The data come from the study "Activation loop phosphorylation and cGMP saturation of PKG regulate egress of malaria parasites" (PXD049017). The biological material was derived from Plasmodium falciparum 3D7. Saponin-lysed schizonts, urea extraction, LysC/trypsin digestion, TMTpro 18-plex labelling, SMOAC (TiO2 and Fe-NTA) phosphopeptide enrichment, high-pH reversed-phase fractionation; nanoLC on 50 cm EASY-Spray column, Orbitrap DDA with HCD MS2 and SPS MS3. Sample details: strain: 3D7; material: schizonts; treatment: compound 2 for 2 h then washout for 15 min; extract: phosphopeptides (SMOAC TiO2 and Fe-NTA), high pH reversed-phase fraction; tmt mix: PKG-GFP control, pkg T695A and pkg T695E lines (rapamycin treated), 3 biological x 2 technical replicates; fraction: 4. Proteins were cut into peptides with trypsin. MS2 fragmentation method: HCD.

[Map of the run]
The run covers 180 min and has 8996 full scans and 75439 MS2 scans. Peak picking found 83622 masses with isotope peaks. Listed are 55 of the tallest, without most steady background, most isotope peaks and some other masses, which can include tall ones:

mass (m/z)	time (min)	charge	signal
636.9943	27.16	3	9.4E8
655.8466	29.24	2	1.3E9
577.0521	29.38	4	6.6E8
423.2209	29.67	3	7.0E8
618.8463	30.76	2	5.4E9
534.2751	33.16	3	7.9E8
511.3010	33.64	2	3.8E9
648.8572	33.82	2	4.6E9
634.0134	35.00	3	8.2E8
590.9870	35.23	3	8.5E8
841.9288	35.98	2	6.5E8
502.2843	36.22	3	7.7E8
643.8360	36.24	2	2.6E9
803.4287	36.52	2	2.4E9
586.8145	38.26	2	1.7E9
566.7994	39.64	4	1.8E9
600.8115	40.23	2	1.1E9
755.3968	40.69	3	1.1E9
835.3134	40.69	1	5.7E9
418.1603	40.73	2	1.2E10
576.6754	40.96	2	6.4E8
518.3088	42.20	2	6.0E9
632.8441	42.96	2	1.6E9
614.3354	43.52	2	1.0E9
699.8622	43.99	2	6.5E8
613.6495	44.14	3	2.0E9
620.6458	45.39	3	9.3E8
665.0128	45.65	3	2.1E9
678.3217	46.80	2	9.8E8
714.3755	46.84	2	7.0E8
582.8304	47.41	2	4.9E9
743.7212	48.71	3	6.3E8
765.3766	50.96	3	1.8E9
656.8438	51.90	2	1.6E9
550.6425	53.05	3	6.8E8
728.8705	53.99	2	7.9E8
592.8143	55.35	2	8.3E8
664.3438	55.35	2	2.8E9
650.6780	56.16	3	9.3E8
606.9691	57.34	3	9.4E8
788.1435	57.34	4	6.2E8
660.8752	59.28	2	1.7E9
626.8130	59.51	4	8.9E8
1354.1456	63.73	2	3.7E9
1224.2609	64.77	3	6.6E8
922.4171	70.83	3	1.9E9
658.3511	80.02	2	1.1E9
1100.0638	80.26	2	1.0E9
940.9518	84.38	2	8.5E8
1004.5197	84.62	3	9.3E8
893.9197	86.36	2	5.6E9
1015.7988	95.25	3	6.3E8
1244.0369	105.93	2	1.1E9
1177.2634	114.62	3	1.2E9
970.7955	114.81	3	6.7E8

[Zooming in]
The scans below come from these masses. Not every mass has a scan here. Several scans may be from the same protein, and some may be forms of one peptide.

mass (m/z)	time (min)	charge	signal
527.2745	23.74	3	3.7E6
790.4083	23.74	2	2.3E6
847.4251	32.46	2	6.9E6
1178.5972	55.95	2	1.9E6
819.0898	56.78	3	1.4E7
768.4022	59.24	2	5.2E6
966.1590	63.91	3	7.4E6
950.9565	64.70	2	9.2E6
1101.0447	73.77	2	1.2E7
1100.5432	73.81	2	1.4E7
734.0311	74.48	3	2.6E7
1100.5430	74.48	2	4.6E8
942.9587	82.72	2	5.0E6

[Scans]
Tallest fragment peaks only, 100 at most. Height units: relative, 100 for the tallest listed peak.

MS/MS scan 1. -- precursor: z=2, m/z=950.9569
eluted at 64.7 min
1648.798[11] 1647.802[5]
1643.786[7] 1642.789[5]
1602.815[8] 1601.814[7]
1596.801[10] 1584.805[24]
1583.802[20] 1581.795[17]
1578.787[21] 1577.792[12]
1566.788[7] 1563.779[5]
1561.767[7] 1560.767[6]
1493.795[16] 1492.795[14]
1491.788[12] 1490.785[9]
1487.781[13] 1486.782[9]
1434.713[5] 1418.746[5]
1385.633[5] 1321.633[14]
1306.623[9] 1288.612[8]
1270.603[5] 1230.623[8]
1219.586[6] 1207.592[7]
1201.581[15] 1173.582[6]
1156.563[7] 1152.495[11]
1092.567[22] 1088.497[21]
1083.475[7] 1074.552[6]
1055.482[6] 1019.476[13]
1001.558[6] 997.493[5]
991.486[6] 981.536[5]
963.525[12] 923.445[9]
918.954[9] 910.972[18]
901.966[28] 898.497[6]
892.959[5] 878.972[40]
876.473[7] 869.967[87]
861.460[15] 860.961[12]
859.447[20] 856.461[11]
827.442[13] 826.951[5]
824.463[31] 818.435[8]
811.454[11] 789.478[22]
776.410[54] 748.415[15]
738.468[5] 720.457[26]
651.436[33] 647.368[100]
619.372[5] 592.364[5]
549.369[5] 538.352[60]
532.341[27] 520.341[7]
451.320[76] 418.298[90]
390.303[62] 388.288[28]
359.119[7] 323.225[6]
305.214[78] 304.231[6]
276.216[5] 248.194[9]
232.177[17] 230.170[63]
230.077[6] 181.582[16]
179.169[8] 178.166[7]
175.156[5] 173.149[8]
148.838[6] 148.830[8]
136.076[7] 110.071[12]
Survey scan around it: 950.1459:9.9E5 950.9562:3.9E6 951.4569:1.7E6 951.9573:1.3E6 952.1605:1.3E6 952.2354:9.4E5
Assignment: [+304.2071]-INDEM[+15.9949]C[+57.0215]S[+79.9663]LSK[+304.2071]
ID confidence: firm, 99%
Lower-ranked matches: none found
From: Uncharacterized protein (PF3D7_1364400, A0A5K1K8L4)
Marked peaks: 451.32 is y1, 538.35 is y2, 651.44 is y3, 818.44 is y4, 418.30 is b1, 532.34 is b2, 647.37 is b3, 776.41 is b4, 923.45 is b5, 1083.48 is b6, 520.34 is y2-H2O, 720.46 is y4-H3PO4, 1156.56 is y7-H3PO4, 1385.63 is y9-H3PO4, 859.45 is b5-CH4SO, 1019.48 is b6-CH4SO, 1152.50 is b7-H3PO4, 390.30 is a1, 619.37 is a3, 748.42 is a4, 1055.48 is a6, 901.97 is parent-H3PO4^2, 918.95 is parent-CH4SO^2, 359.12 is internal NDE, 305.21 is whole tag

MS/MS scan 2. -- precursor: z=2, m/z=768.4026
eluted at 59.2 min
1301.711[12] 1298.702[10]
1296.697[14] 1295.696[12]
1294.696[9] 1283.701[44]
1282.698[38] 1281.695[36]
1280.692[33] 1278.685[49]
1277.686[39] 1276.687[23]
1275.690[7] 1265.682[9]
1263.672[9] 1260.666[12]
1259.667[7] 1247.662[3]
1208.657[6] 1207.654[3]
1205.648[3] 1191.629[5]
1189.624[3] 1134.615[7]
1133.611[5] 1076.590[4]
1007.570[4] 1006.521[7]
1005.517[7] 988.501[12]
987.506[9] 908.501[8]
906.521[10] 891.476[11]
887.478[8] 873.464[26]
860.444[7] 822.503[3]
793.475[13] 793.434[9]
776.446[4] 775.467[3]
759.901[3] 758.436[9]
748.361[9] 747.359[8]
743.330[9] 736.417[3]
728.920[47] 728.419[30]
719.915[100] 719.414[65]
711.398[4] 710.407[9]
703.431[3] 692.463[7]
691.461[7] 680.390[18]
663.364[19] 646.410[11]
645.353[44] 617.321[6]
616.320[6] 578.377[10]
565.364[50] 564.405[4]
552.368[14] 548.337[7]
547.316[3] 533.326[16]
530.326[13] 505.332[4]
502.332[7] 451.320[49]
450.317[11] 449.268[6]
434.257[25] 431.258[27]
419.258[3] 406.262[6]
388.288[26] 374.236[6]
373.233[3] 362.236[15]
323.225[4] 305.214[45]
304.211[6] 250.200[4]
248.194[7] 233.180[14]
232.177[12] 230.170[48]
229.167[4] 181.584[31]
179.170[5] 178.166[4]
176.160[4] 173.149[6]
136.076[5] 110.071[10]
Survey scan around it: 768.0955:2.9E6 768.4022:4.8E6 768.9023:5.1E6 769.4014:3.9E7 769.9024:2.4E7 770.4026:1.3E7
Assignment: [+304.2071]-GS[+79.9663]VDIDNK[+304.2071]
ID confidence: firm, 99%
Lower-ranked matches: none found
From: Uncharacterized protein (PF3D7_1364400, A0A5K1K8L4)
Marked peaks: 451.32 is y1, 565.36 is y2, 680.39 is y3, 793.48 is y4, 908.50 is y5, 1007.57 is y6, 362.24 is b1, 743.33 is b4, 548.34 is y2-NH3, 663.36 is y3-NH3, 775.47 is y4-H2O, 776.45 is y4-NH3, 891.48 is y5-NH3, 1076.59 is y7-H3PO4, 431.26 is b2-H3PO4, 530.33 is b3-H3PO4, 645.35 is b4-H3PO4, 758.44 is b5-H3PO4, 873.46 is b6-H3PO4, 987.51 is b7-H3PO4, 719.41 is parent-H3PO4^2, 305.21 is whole tag, 719.92 is parent-H3PO4^2+i

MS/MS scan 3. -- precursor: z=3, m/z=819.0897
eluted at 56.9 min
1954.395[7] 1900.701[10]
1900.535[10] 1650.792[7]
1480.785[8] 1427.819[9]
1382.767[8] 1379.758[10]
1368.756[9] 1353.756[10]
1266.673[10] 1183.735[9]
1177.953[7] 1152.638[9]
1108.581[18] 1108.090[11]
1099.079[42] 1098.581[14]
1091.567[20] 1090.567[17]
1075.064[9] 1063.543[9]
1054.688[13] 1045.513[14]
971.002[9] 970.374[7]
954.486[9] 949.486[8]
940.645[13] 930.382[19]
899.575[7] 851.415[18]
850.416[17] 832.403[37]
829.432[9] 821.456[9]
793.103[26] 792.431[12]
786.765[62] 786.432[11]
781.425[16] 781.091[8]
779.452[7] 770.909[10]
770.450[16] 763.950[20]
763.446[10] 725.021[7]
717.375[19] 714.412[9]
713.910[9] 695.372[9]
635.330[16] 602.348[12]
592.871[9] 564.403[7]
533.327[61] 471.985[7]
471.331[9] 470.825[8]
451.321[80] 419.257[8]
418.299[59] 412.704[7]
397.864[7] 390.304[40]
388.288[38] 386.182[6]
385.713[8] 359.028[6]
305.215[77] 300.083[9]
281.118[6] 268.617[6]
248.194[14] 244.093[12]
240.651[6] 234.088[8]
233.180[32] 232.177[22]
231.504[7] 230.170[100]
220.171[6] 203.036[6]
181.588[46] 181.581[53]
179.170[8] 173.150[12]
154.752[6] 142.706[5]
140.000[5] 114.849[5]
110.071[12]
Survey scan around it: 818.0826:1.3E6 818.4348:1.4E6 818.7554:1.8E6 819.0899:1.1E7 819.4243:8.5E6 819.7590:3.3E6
Assignment: [+304.2071]-IDS[+79.9663]DDVNEENGK[+304.2071]K[+304.2071]
ID confidence: firm, 99%
Lower-ranked matches: none found
From: Uncharacterized protein (PF3D7_1364400, A0A5K1K8L4)
Marked peaks: 451.32 is y1, 940.65 is y3, 470.83 is y3^2, 1054.69 is y4, 1183.74 is y5, 713.91 is y7^2, 763.45 is y8^2, 418.30 is b1, 533.33 is b2, 930.38 is b5, 602.35 is b3-H3PO4, 717.38 is b4-H3PO4, 832.40 is b5-H3PO4, 1045.51 is b7-H3PO4, 390.30 is a1, 786.43 is parent-H3PO4^3, 305.22 is whole tag, 471.33 is y3^2+i, 714.41 is y7^2+i

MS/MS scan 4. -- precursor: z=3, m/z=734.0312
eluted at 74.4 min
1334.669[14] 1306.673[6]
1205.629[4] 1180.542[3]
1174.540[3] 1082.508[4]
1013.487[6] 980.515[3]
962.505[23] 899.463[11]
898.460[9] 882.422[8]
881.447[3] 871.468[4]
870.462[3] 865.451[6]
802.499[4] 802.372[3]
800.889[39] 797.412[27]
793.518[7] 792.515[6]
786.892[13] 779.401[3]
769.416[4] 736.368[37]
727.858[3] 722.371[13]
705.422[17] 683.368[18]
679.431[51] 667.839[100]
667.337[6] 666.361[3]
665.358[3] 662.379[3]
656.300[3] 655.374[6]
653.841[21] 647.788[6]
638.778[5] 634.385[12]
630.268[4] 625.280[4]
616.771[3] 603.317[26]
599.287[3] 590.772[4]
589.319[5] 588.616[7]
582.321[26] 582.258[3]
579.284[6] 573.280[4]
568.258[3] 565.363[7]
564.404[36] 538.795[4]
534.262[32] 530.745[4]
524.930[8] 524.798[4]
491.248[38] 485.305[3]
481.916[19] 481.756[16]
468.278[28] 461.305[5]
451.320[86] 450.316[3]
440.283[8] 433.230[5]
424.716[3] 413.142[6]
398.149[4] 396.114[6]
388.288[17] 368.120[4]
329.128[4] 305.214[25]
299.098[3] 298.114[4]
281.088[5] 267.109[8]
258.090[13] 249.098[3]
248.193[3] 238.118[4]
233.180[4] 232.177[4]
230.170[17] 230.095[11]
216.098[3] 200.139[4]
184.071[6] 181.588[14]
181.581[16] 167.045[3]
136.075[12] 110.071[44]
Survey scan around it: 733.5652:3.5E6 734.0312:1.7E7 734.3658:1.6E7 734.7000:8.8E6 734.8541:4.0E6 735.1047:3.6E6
Assignment: [+304.2071]-YNTNTDS[+79.9663]NNIDIK[+304.2071]
ID confidence: firm, 99%
Lower-ranked matches: none found
From: Monocarboxylate transporter, putative (PF3D7_0926400, C0H564)
Marked peaks: 451.32 is y1, 564.40 is y2, 679.43 is y3, 792.52 is y4, 468.28 is b1, 582.32 is b2, 683.37 is b3, 797.41 is b4, 898.46 is b5, 1013.49 is b6, 665.36 is b3-H2O, 779.40 is b4-H2O, 1082.51 is b7-H3PO4, 440.28 is a1, 655.37 is a3, 769.42 is a4, 870.46 is a5, 136.08 is imm(Y), 305.21 is whole tag

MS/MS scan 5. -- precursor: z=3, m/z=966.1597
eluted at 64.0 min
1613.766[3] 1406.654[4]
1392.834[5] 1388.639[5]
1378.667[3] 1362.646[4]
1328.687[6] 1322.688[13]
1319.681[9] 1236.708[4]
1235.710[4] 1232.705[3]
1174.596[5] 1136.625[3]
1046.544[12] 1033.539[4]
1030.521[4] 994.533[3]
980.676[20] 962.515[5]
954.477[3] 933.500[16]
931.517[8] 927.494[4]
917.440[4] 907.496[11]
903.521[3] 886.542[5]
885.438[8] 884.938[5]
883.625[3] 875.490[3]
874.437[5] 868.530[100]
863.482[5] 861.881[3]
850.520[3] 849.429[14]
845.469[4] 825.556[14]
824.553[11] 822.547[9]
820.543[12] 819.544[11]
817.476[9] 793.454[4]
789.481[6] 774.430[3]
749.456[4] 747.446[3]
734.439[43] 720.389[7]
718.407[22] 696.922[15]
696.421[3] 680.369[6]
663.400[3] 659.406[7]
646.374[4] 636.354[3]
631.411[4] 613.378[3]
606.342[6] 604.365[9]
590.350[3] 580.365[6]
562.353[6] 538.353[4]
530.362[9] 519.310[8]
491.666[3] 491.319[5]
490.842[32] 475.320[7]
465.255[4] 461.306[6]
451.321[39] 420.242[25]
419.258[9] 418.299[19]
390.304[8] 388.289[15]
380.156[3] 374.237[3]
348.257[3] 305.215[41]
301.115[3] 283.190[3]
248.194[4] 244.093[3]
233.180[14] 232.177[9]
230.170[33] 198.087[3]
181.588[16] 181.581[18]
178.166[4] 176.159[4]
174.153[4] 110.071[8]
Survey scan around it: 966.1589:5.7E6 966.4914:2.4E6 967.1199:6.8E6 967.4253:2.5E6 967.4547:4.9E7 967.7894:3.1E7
Assignment: [+304.2071]-DVSNEIS[+79.9663]C[+57.0215]GGTPK[+304.2071]EPGEK[+304.2071]
ID confidence: fair, 80%
Lower-ranked matches: [+304.2071]-DVSNEISC[+57.0215]GGT[+79.9663]PK[+304.2071]EPGEK[+304.2071] (speculative, 20%)
From: Uncharacterized protein (PF3D7_1364400, A0A5K1K8L4)
Marked peaks under the best match: 451.32 is y1, 580.37 is y2, 734.44 is y4, 863.48 is y5, 1392.83 is y7, 696.92 is y7^2, 747.45 is y8^2, 420.24 is b1, 519.31 is b2, 606.34 is b3, 720.39 is b4, 849.43 is b5, 962.52 is b6, 562.35 is y2-H2O, 845.47 is y5-H2O, 1406.65 is b11-H3PO4, 1174.60 is b17-H3PO4^2, 491.32 is a2, 933.50 is parent-H3PO4^3, 631.41 is internal TPK[+304.2071], 659.41 is internal PK[+304.2071]E, 305.22 is whole tag

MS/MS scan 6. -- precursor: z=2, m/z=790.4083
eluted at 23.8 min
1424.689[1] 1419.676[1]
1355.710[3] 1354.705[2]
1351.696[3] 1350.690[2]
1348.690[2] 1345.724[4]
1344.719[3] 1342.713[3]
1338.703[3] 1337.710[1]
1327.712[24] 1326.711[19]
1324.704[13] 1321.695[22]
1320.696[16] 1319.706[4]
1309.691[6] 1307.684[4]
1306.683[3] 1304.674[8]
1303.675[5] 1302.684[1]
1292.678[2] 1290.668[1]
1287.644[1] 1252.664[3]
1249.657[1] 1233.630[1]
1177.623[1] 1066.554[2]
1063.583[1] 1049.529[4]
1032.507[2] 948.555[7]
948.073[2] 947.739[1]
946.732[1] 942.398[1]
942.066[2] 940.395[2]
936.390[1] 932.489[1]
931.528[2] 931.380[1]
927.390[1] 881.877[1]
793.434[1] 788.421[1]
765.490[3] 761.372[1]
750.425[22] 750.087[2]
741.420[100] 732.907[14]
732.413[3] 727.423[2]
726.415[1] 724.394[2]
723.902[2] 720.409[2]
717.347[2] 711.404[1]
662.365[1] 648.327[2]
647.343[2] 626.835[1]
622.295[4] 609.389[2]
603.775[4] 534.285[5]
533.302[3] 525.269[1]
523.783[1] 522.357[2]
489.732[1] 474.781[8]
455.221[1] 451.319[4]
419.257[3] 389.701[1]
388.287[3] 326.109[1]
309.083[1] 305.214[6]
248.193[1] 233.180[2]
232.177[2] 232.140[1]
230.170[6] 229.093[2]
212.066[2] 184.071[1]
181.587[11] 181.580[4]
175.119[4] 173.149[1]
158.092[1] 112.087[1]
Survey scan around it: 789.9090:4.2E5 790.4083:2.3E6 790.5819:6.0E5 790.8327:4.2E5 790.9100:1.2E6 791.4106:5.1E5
Assignment: [+304.2071]-NDNS[+79.9663]RSAK[+304.2071]
ID confidence: firm, 99%
Lower-ranked matches: none found
From: Monocarboxylate transporter, putative (PF3D7_0926400, C0H564)
Marked peaks: 451.32 is y1, 522.36 is y2, 609.39 is y3, 765.49 is y4, 932.49 is y5, 419.26 is b1, 534.29 is b2, 648.33 is b3, 948.56 is y6-H3PO4, 474.78 is y6-H3PO4^2, 1063.58 is y7-H3PO4, 717.35 is b4-H3PO4, 741.42 is parent-H3PO4^2, 112.09 is imm(R-NH3), 305.21 is whole tag

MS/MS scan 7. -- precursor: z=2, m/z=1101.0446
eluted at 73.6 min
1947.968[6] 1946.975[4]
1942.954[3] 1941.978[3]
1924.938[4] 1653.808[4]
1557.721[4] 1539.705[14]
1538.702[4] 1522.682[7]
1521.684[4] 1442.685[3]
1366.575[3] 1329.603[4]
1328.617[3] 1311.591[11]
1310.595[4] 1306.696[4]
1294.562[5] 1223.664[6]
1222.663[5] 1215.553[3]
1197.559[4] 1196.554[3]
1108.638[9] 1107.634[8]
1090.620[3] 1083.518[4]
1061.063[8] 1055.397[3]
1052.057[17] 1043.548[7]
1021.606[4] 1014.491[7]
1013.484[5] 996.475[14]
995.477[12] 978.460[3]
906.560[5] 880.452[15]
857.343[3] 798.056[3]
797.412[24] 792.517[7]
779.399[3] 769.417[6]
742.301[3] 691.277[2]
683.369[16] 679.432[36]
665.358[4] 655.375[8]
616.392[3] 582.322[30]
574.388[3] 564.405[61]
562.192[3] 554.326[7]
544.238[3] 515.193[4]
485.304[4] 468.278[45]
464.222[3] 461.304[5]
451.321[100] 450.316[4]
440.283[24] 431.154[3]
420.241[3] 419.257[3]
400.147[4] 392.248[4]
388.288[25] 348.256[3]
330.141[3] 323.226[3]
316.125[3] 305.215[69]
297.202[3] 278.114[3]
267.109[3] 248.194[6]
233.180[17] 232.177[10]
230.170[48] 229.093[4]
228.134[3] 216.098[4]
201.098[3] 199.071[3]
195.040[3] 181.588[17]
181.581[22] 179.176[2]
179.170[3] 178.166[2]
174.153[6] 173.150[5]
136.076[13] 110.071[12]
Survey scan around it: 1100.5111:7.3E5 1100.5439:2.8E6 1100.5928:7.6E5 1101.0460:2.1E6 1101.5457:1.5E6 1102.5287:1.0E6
Assignment: [+304.2071]-YNTNT[+79.9663]DSNNIDIK[+304.2071] with an M+1 precursor
ID confidence: firm, 99%
Lower-ranked matches: none found
From: Monocarboxylate transporter, putative (PF3D7_0926400, C0H564)
Marked peaks: 451.32 is y1, 564.41 is y2, 679.43 is y3, 792.52 is y4, 906.56 is y5, 1107.63 is y7, 554.33 is y7^2, 1222.66 is y8, 468.28 is b1, 582.32 is b2, 683.37 is b3, 797.41 is b4, 665.36 is b3-H2O, 779.40 is b4-H2O, 880.45 is b5-H3PO4, 995.48 is b6-H3PO4, 1196.55 is b8-H3PO4, 1310.60 is b9-H3PO4, 1538.70 is b11-H3PO4, 440.28 is a1, 655.38 is a3, 769.42 is a4, 201.10 is internal NN-CO, 216.10 is internal NT, 228.13 is internal NI, 229.09 is internal NN, 316.13 is internal SNN, 330.14 is internal NTN, 431.15 is internal DSNN, 136.08 is imm(Y), 305.22 is whole tag, 996.48 is b6-H3PO4+i, 1108.64 is y7+i, 1197.56 is b8-H3PO4+i, 1223.66 is y8+i, 1311.59 is b9-H3PO4+i, 1539.71 is b11-H3PO4+i

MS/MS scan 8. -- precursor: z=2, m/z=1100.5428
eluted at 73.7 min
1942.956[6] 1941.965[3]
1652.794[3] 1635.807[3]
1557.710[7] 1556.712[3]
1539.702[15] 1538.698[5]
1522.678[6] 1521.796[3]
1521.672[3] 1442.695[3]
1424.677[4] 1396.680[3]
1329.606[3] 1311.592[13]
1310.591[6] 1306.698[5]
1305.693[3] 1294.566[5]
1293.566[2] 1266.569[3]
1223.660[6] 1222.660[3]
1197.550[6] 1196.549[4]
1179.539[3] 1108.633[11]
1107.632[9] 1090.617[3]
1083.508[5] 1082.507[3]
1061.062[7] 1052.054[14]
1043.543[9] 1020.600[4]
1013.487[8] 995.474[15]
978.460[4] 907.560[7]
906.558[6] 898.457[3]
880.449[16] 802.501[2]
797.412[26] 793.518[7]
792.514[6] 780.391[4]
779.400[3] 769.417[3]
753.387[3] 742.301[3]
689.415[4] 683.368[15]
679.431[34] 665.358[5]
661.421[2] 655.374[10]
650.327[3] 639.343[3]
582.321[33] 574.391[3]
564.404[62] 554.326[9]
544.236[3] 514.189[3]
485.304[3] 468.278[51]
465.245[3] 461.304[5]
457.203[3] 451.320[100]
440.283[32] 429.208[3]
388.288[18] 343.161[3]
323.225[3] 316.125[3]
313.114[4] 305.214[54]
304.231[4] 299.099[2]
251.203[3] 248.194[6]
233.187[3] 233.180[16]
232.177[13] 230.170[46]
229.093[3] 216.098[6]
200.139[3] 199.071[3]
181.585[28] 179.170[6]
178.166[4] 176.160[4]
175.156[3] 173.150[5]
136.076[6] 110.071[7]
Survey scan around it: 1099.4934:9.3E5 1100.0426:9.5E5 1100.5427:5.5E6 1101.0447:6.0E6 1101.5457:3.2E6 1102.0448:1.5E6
The same neutral mass as scan 4, in a different charge state. A modification may sit on another residue here, which would move the fragments between the two sites. Recurring here: scan 4's b1, b2, b3, b4, y1, y2, y3 and y4.
Assignment: [+304.2071]-YNTNT[+79.9663]DSNNIDIK[+304.2071]
ID confidence: good, 90%
Lower-ranked matches: [+304.2071]-YNTNTDS[+79.9663]NNIDIK[+304.2071] (speculative, 5%)
From: Monocarboxylate transporter, putative (PF3D7_0926400, C0H564)
Marked peaks under the best match: 451.32 is y1, 564.40 is y2, 679.43 is y3, 792.51 is y4, 906.56 is y5, 1020.60 is y6, 1107.63 is y7, 554.33 is y7^2, 1222.66 is y8, 468.28 is b1, 582.32 is b2, 683.37 is b3, 797.41 is b4, 661.42 is y3-H2O, 1305.69 is y9-H3PO4, 665.36 is b3-H2O, 779.40 is b4-H2O, 780.39 is b4-NH3, 880.45 is b5-H3PO4, 995.47 is b6-H3PO4, 1082.51 is b7-H3PO4, 1196.55 is b8-H3PO4, 1310.59 is b9-H3PO4, 1538.70 is b11-H3PO4, 440.28 is a1, 655.37 is a3, 769.42 is a4, 216.10 is internal NT, 229.09 is internal NN, 316.13 is internal SNN, 343.16 is internal NID, 429.21 is internal SNNI, 457.20 is internal NNID, 136.08 is imm(Y), 305.21 is whole tag, 907.56 is y5+i, 1108.63 is y7+i, 1197.55 is b8-H3PO4+i, 1306.70 is y9-H3PO4+i

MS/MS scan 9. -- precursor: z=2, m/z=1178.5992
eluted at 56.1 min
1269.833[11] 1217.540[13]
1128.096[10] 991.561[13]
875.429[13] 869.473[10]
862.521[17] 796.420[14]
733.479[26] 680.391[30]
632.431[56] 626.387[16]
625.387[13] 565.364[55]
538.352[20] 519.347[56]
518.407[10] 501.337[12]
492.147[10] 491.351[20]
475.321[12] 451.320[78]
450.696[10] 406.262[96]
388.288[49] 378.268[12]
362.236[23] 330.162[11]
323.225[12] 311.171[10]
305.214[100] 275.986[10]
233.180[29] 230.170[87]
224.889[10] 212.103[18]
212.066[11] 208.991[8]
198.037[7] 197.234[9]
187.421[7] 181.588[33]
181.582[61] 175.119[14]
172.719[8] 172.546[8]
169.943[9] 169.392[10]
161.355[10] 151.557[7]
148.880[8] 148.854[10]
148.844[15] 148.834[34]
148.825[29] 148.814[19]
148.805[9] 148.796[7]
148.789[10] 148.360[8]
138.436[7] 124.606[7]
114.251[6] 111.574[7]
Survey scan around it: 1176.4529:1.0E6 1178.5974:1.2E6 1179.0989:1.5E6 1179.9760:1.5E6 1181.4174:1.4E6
Assignment: [+304.2071]-TILTEENNNNNDDNK[+304.2071]
ID confidence: firm, 99%
Lower-ranked matches: none found
From: Uncharacterized protein (PF3D7_1364400, A0A5K1K8L4)
Marked peaks: 451.32 is y1, 565.36 is y2, 680.39 is y3, 406.26 is b1, 519.35 is b2, 632.43 is b3, 733.48 is b4, 862.52 is b5, 991.56 is b6, 501.34 is b2-H2O, 378.27 is a1, 491.35 is a2, 305.21 is whole tag

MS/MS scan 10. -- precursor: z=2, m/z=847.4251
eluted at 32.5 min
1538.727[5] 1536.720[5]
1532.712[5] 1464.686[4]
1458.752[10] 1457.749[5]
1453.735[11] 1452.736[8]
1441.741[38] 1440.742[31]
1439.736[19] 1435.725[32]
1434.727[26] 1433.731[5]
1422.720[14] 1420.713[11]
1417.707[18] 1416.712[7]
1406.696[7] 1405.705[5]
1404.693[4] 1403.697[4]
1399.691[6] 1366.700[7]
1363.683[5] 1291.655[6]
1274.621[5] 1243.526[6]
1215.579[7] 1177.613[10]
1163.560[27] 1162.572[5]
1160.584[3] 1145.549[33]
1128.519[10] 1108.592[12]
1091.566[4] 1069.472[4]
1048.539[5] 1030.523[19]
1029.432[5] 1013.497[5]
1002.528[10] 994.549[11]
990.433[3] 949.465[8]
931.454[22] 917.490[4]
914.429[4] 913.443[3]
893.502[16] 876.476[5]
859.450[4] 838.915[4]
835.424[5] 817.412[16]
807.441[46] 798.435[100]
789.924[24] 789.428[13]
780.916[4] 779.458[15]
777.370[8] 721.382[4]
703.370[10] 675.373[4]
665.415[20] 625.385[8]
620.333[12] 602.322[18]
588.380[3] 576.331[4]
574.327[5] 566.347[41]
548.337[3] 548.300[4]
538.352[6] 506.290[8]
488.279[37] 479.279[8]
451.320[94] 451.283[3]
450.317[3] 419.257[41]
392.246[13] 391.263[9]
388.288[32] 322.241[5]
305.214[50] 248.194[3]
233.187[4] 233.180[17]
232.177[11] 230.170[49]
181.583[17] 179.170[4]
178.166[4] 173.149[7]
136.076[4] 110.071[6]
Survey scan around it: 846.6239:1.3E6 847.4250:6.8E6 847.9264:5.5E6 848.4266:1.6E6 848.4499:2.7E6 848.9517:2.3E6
Assignment: [+304.2071]-NS[+79.9663]NTNNVDK[+304.2071]
ID confidence: good, 90%
Lower-ranked matches: [+304.2071]-NSNT[+79.9663]NNVDK[+304.2071] (speculative, 10%)
From: Monocarboxylate transporter, putative (PF3D7_0926400, C0H564)
Marked peaks under the best match: 451.32 is y1, 566.35 is y2, 665.42 is y3, 779.46 is y4, 893.50 is y5, 994.55 is y6, 1108.59 is y7, 419.26 is b1, 1029.43 is b6, 1243.53 is b8, 548.34 is y2-H2O, 876.48 is y5-NH3, 1091.57 is y7-NH3, 1177.61 is y8-H3PO4, 488.28 is b2-H3PO4, 602.32 is b3-H3PO4, 703.37 is b4-H3PO4, 817.41 is b5-H3PO4, 931.45 is b6-H3PO4, 1030.52 is b7-H3PO4, 1145.55 is b8-H3PO4, 391.26 is a1, 798.44 is parent-H3PO4^2, 838.92 is parent-NH3^2, 305.21 is whole tag

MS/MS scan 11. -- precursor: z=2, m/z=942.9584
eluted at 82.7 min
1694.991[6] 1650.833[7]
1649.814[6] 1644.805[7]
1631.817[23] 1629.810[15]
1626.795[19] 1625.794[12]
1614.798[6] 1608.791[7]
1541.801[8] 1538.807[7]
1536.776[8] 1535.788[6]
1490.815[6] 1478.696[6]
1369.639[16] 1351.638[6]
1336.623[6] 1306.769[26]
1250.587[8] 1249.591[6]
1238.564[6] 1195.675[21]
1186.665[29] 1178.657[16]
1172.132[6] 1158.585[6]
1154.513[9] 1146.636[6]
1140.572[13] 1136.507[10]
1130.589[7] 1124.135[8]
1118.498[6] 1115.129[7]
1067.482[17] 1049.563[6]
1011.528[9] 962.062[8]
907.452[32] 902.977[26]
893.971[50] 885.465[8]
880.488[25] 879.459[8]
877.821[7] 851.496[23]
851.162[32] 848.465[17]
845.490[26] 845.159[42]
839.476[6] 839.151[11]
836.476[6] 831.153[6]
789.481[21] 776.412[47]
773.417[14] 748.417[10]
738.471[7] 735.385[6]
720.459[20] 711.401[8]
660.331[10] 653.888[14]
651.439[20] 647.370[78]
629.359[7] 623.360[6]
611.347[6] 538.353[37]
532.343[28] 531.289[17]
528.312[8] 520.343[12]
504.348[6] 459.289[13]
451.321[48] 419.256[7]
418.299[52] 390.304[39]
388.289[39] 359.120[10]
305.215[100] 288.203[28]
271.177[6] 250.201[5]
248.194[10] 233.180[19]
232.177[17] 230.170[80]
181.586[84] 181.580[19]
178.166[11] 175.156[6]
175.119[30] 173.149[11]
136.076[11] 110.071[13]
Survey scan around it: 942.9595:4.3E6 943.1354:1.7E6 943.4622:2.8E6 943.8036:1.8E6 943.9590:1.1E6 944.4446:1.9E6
Against scan 1, the neutral mass is about 16.00 Da lighter. Recurring here: that scan's b1, b2, b3, b4, y1, y2 and y3. Moved by the same mass: scan 1's b5 to 907.45, b6 to 1067.48.
Assignment: [+304.2071]-INDEMC[+57.0215]S[+79.9663]LSK[+304.2071]
ID confidence: firm, 98%
Lower-ranked matches: none found
From: Uncharacterized protein (PF3D7_1364400, A0A5K1K8L4)
Marked peaks: 451.32 is y1, 538.35 is y2, 651.44 is y3, 418.30 is b1, 532.34 is b2, 647.37 is b3, 776.41 is b4, 907.45 is b5, 1067.48 is b6, 520.34 is y2-H2O, 720.46 is y4-H3PO4, 880.49 is y5-H3PO4, 1011.53 is y6-H3PO4, 1140.57 is y7-H3PO4, 1369.64 is y9-H3PO4, 629.36 is b3-H2O, 1136.51 is b7-H3PO4, 1249.59 is b8-H3PO4, 1336.62 is b9-H3PO4, 390.30 is a1, 504.35 is a2, 748.42 is a4, 879.46 is a5, 893.97 is parent-H3PO4^2, 359.12 is internal NDE, 305.22 is whole tag, 1250.59 is b8-H3PO4+i

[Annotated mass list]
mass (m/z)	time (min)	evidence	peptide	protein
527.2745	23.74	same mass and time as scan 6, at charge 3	[+304.2071]-NDNS[+79.9663]RSAK[+304.2071]	Monocarboxylate transporter, putative (C0H564)
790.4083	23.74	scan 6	[+304.2071]-NDNS[+79.9663]RSAK[+304.2071]	Monocarboxylate transporter, putative (C0H564)
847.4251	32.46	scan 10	[+304.2071]-NS[+79.9663]NTNNVDK[+304.2071] (site uncertain)	Monocarboxylate transporter, putative (C0H564)
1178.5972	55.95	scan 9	[+304.2071]-TILTEENNNNNDDNK[+304.2071]	Uncharacterized protein (A0A5K1K8L4)
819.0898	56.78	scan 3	[+304.2071]-IDS[+79.9663]DDVNEENGK[+304.2071]K[+304.2071]	Uncharacterized protein (A0A5K1K8L4)
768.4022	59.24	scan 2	[+304.2071]-GS[+79.9663]VDIDNK[+304.2071]	Uncharacterized protein (A0A5K1K8L4)
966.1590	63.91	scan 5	[+304.2071]-DVSNEIS[+79.9663]C[+57.0215]GGTPK[+304.2071]EPGEK[+304.2071] (site uncertain)	Uncharacterized protein (A0A5K1K8L4)
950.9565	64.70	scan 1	[+304.2071]-INDEM[+15.9949]C[+57.0215]S[+79.9663]LSK[+304.2071]	Uncharacterized protein (A0A5K1K8L4)
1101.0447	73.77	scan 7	[+304.2071]-YNTNT[+79.9663]DSNNIDIK[+304.2071] with an M+1 precursor	Monocarboxylate transporter, putative (C0H564)
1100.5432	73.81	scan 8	[+304.2071]-YNTNT[+79.9663]DSNNIDIK[+304.2071] (site uncertain)	Monocarboxylate transporter, putative (C0H564)
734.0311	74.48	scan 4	[+304.2071]-YNTNTDS[+79.9663]NNIDIK[+304.2071]	Monocarboxylate transporter, putative (C0H564)
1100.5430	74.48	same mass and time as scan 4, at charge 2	[+304.2071]-YNTNTDS[+79.9663]NNIDIK[+304.2071]	Monocarboxylate transporter, putative (C0H564)
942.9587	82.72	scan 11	[+304.2071]-INDEMC[+57.0215]S[+79.9663]LSK[+304.2071]	Uncharacterized protein (A0A5K1K8L4)

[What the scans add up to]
- Scans 1, 2, 3, 5, 9 and 11: 5 peptides of Uncharacterized protein (PF3D7_1364400, A0A5K1K8L4). These scans cover residues 272-289, 355-369, 985-992, 1968-1977 and 3230-3242 of its 3265 residues.
- Scans 4, 6, 7, 8 and 10: 3 peptides of Monocarboxylate transporter, putative (PF3D7_0926400, C0H564). These scans cover residues 241-249 and 269-289 of its 529 residues.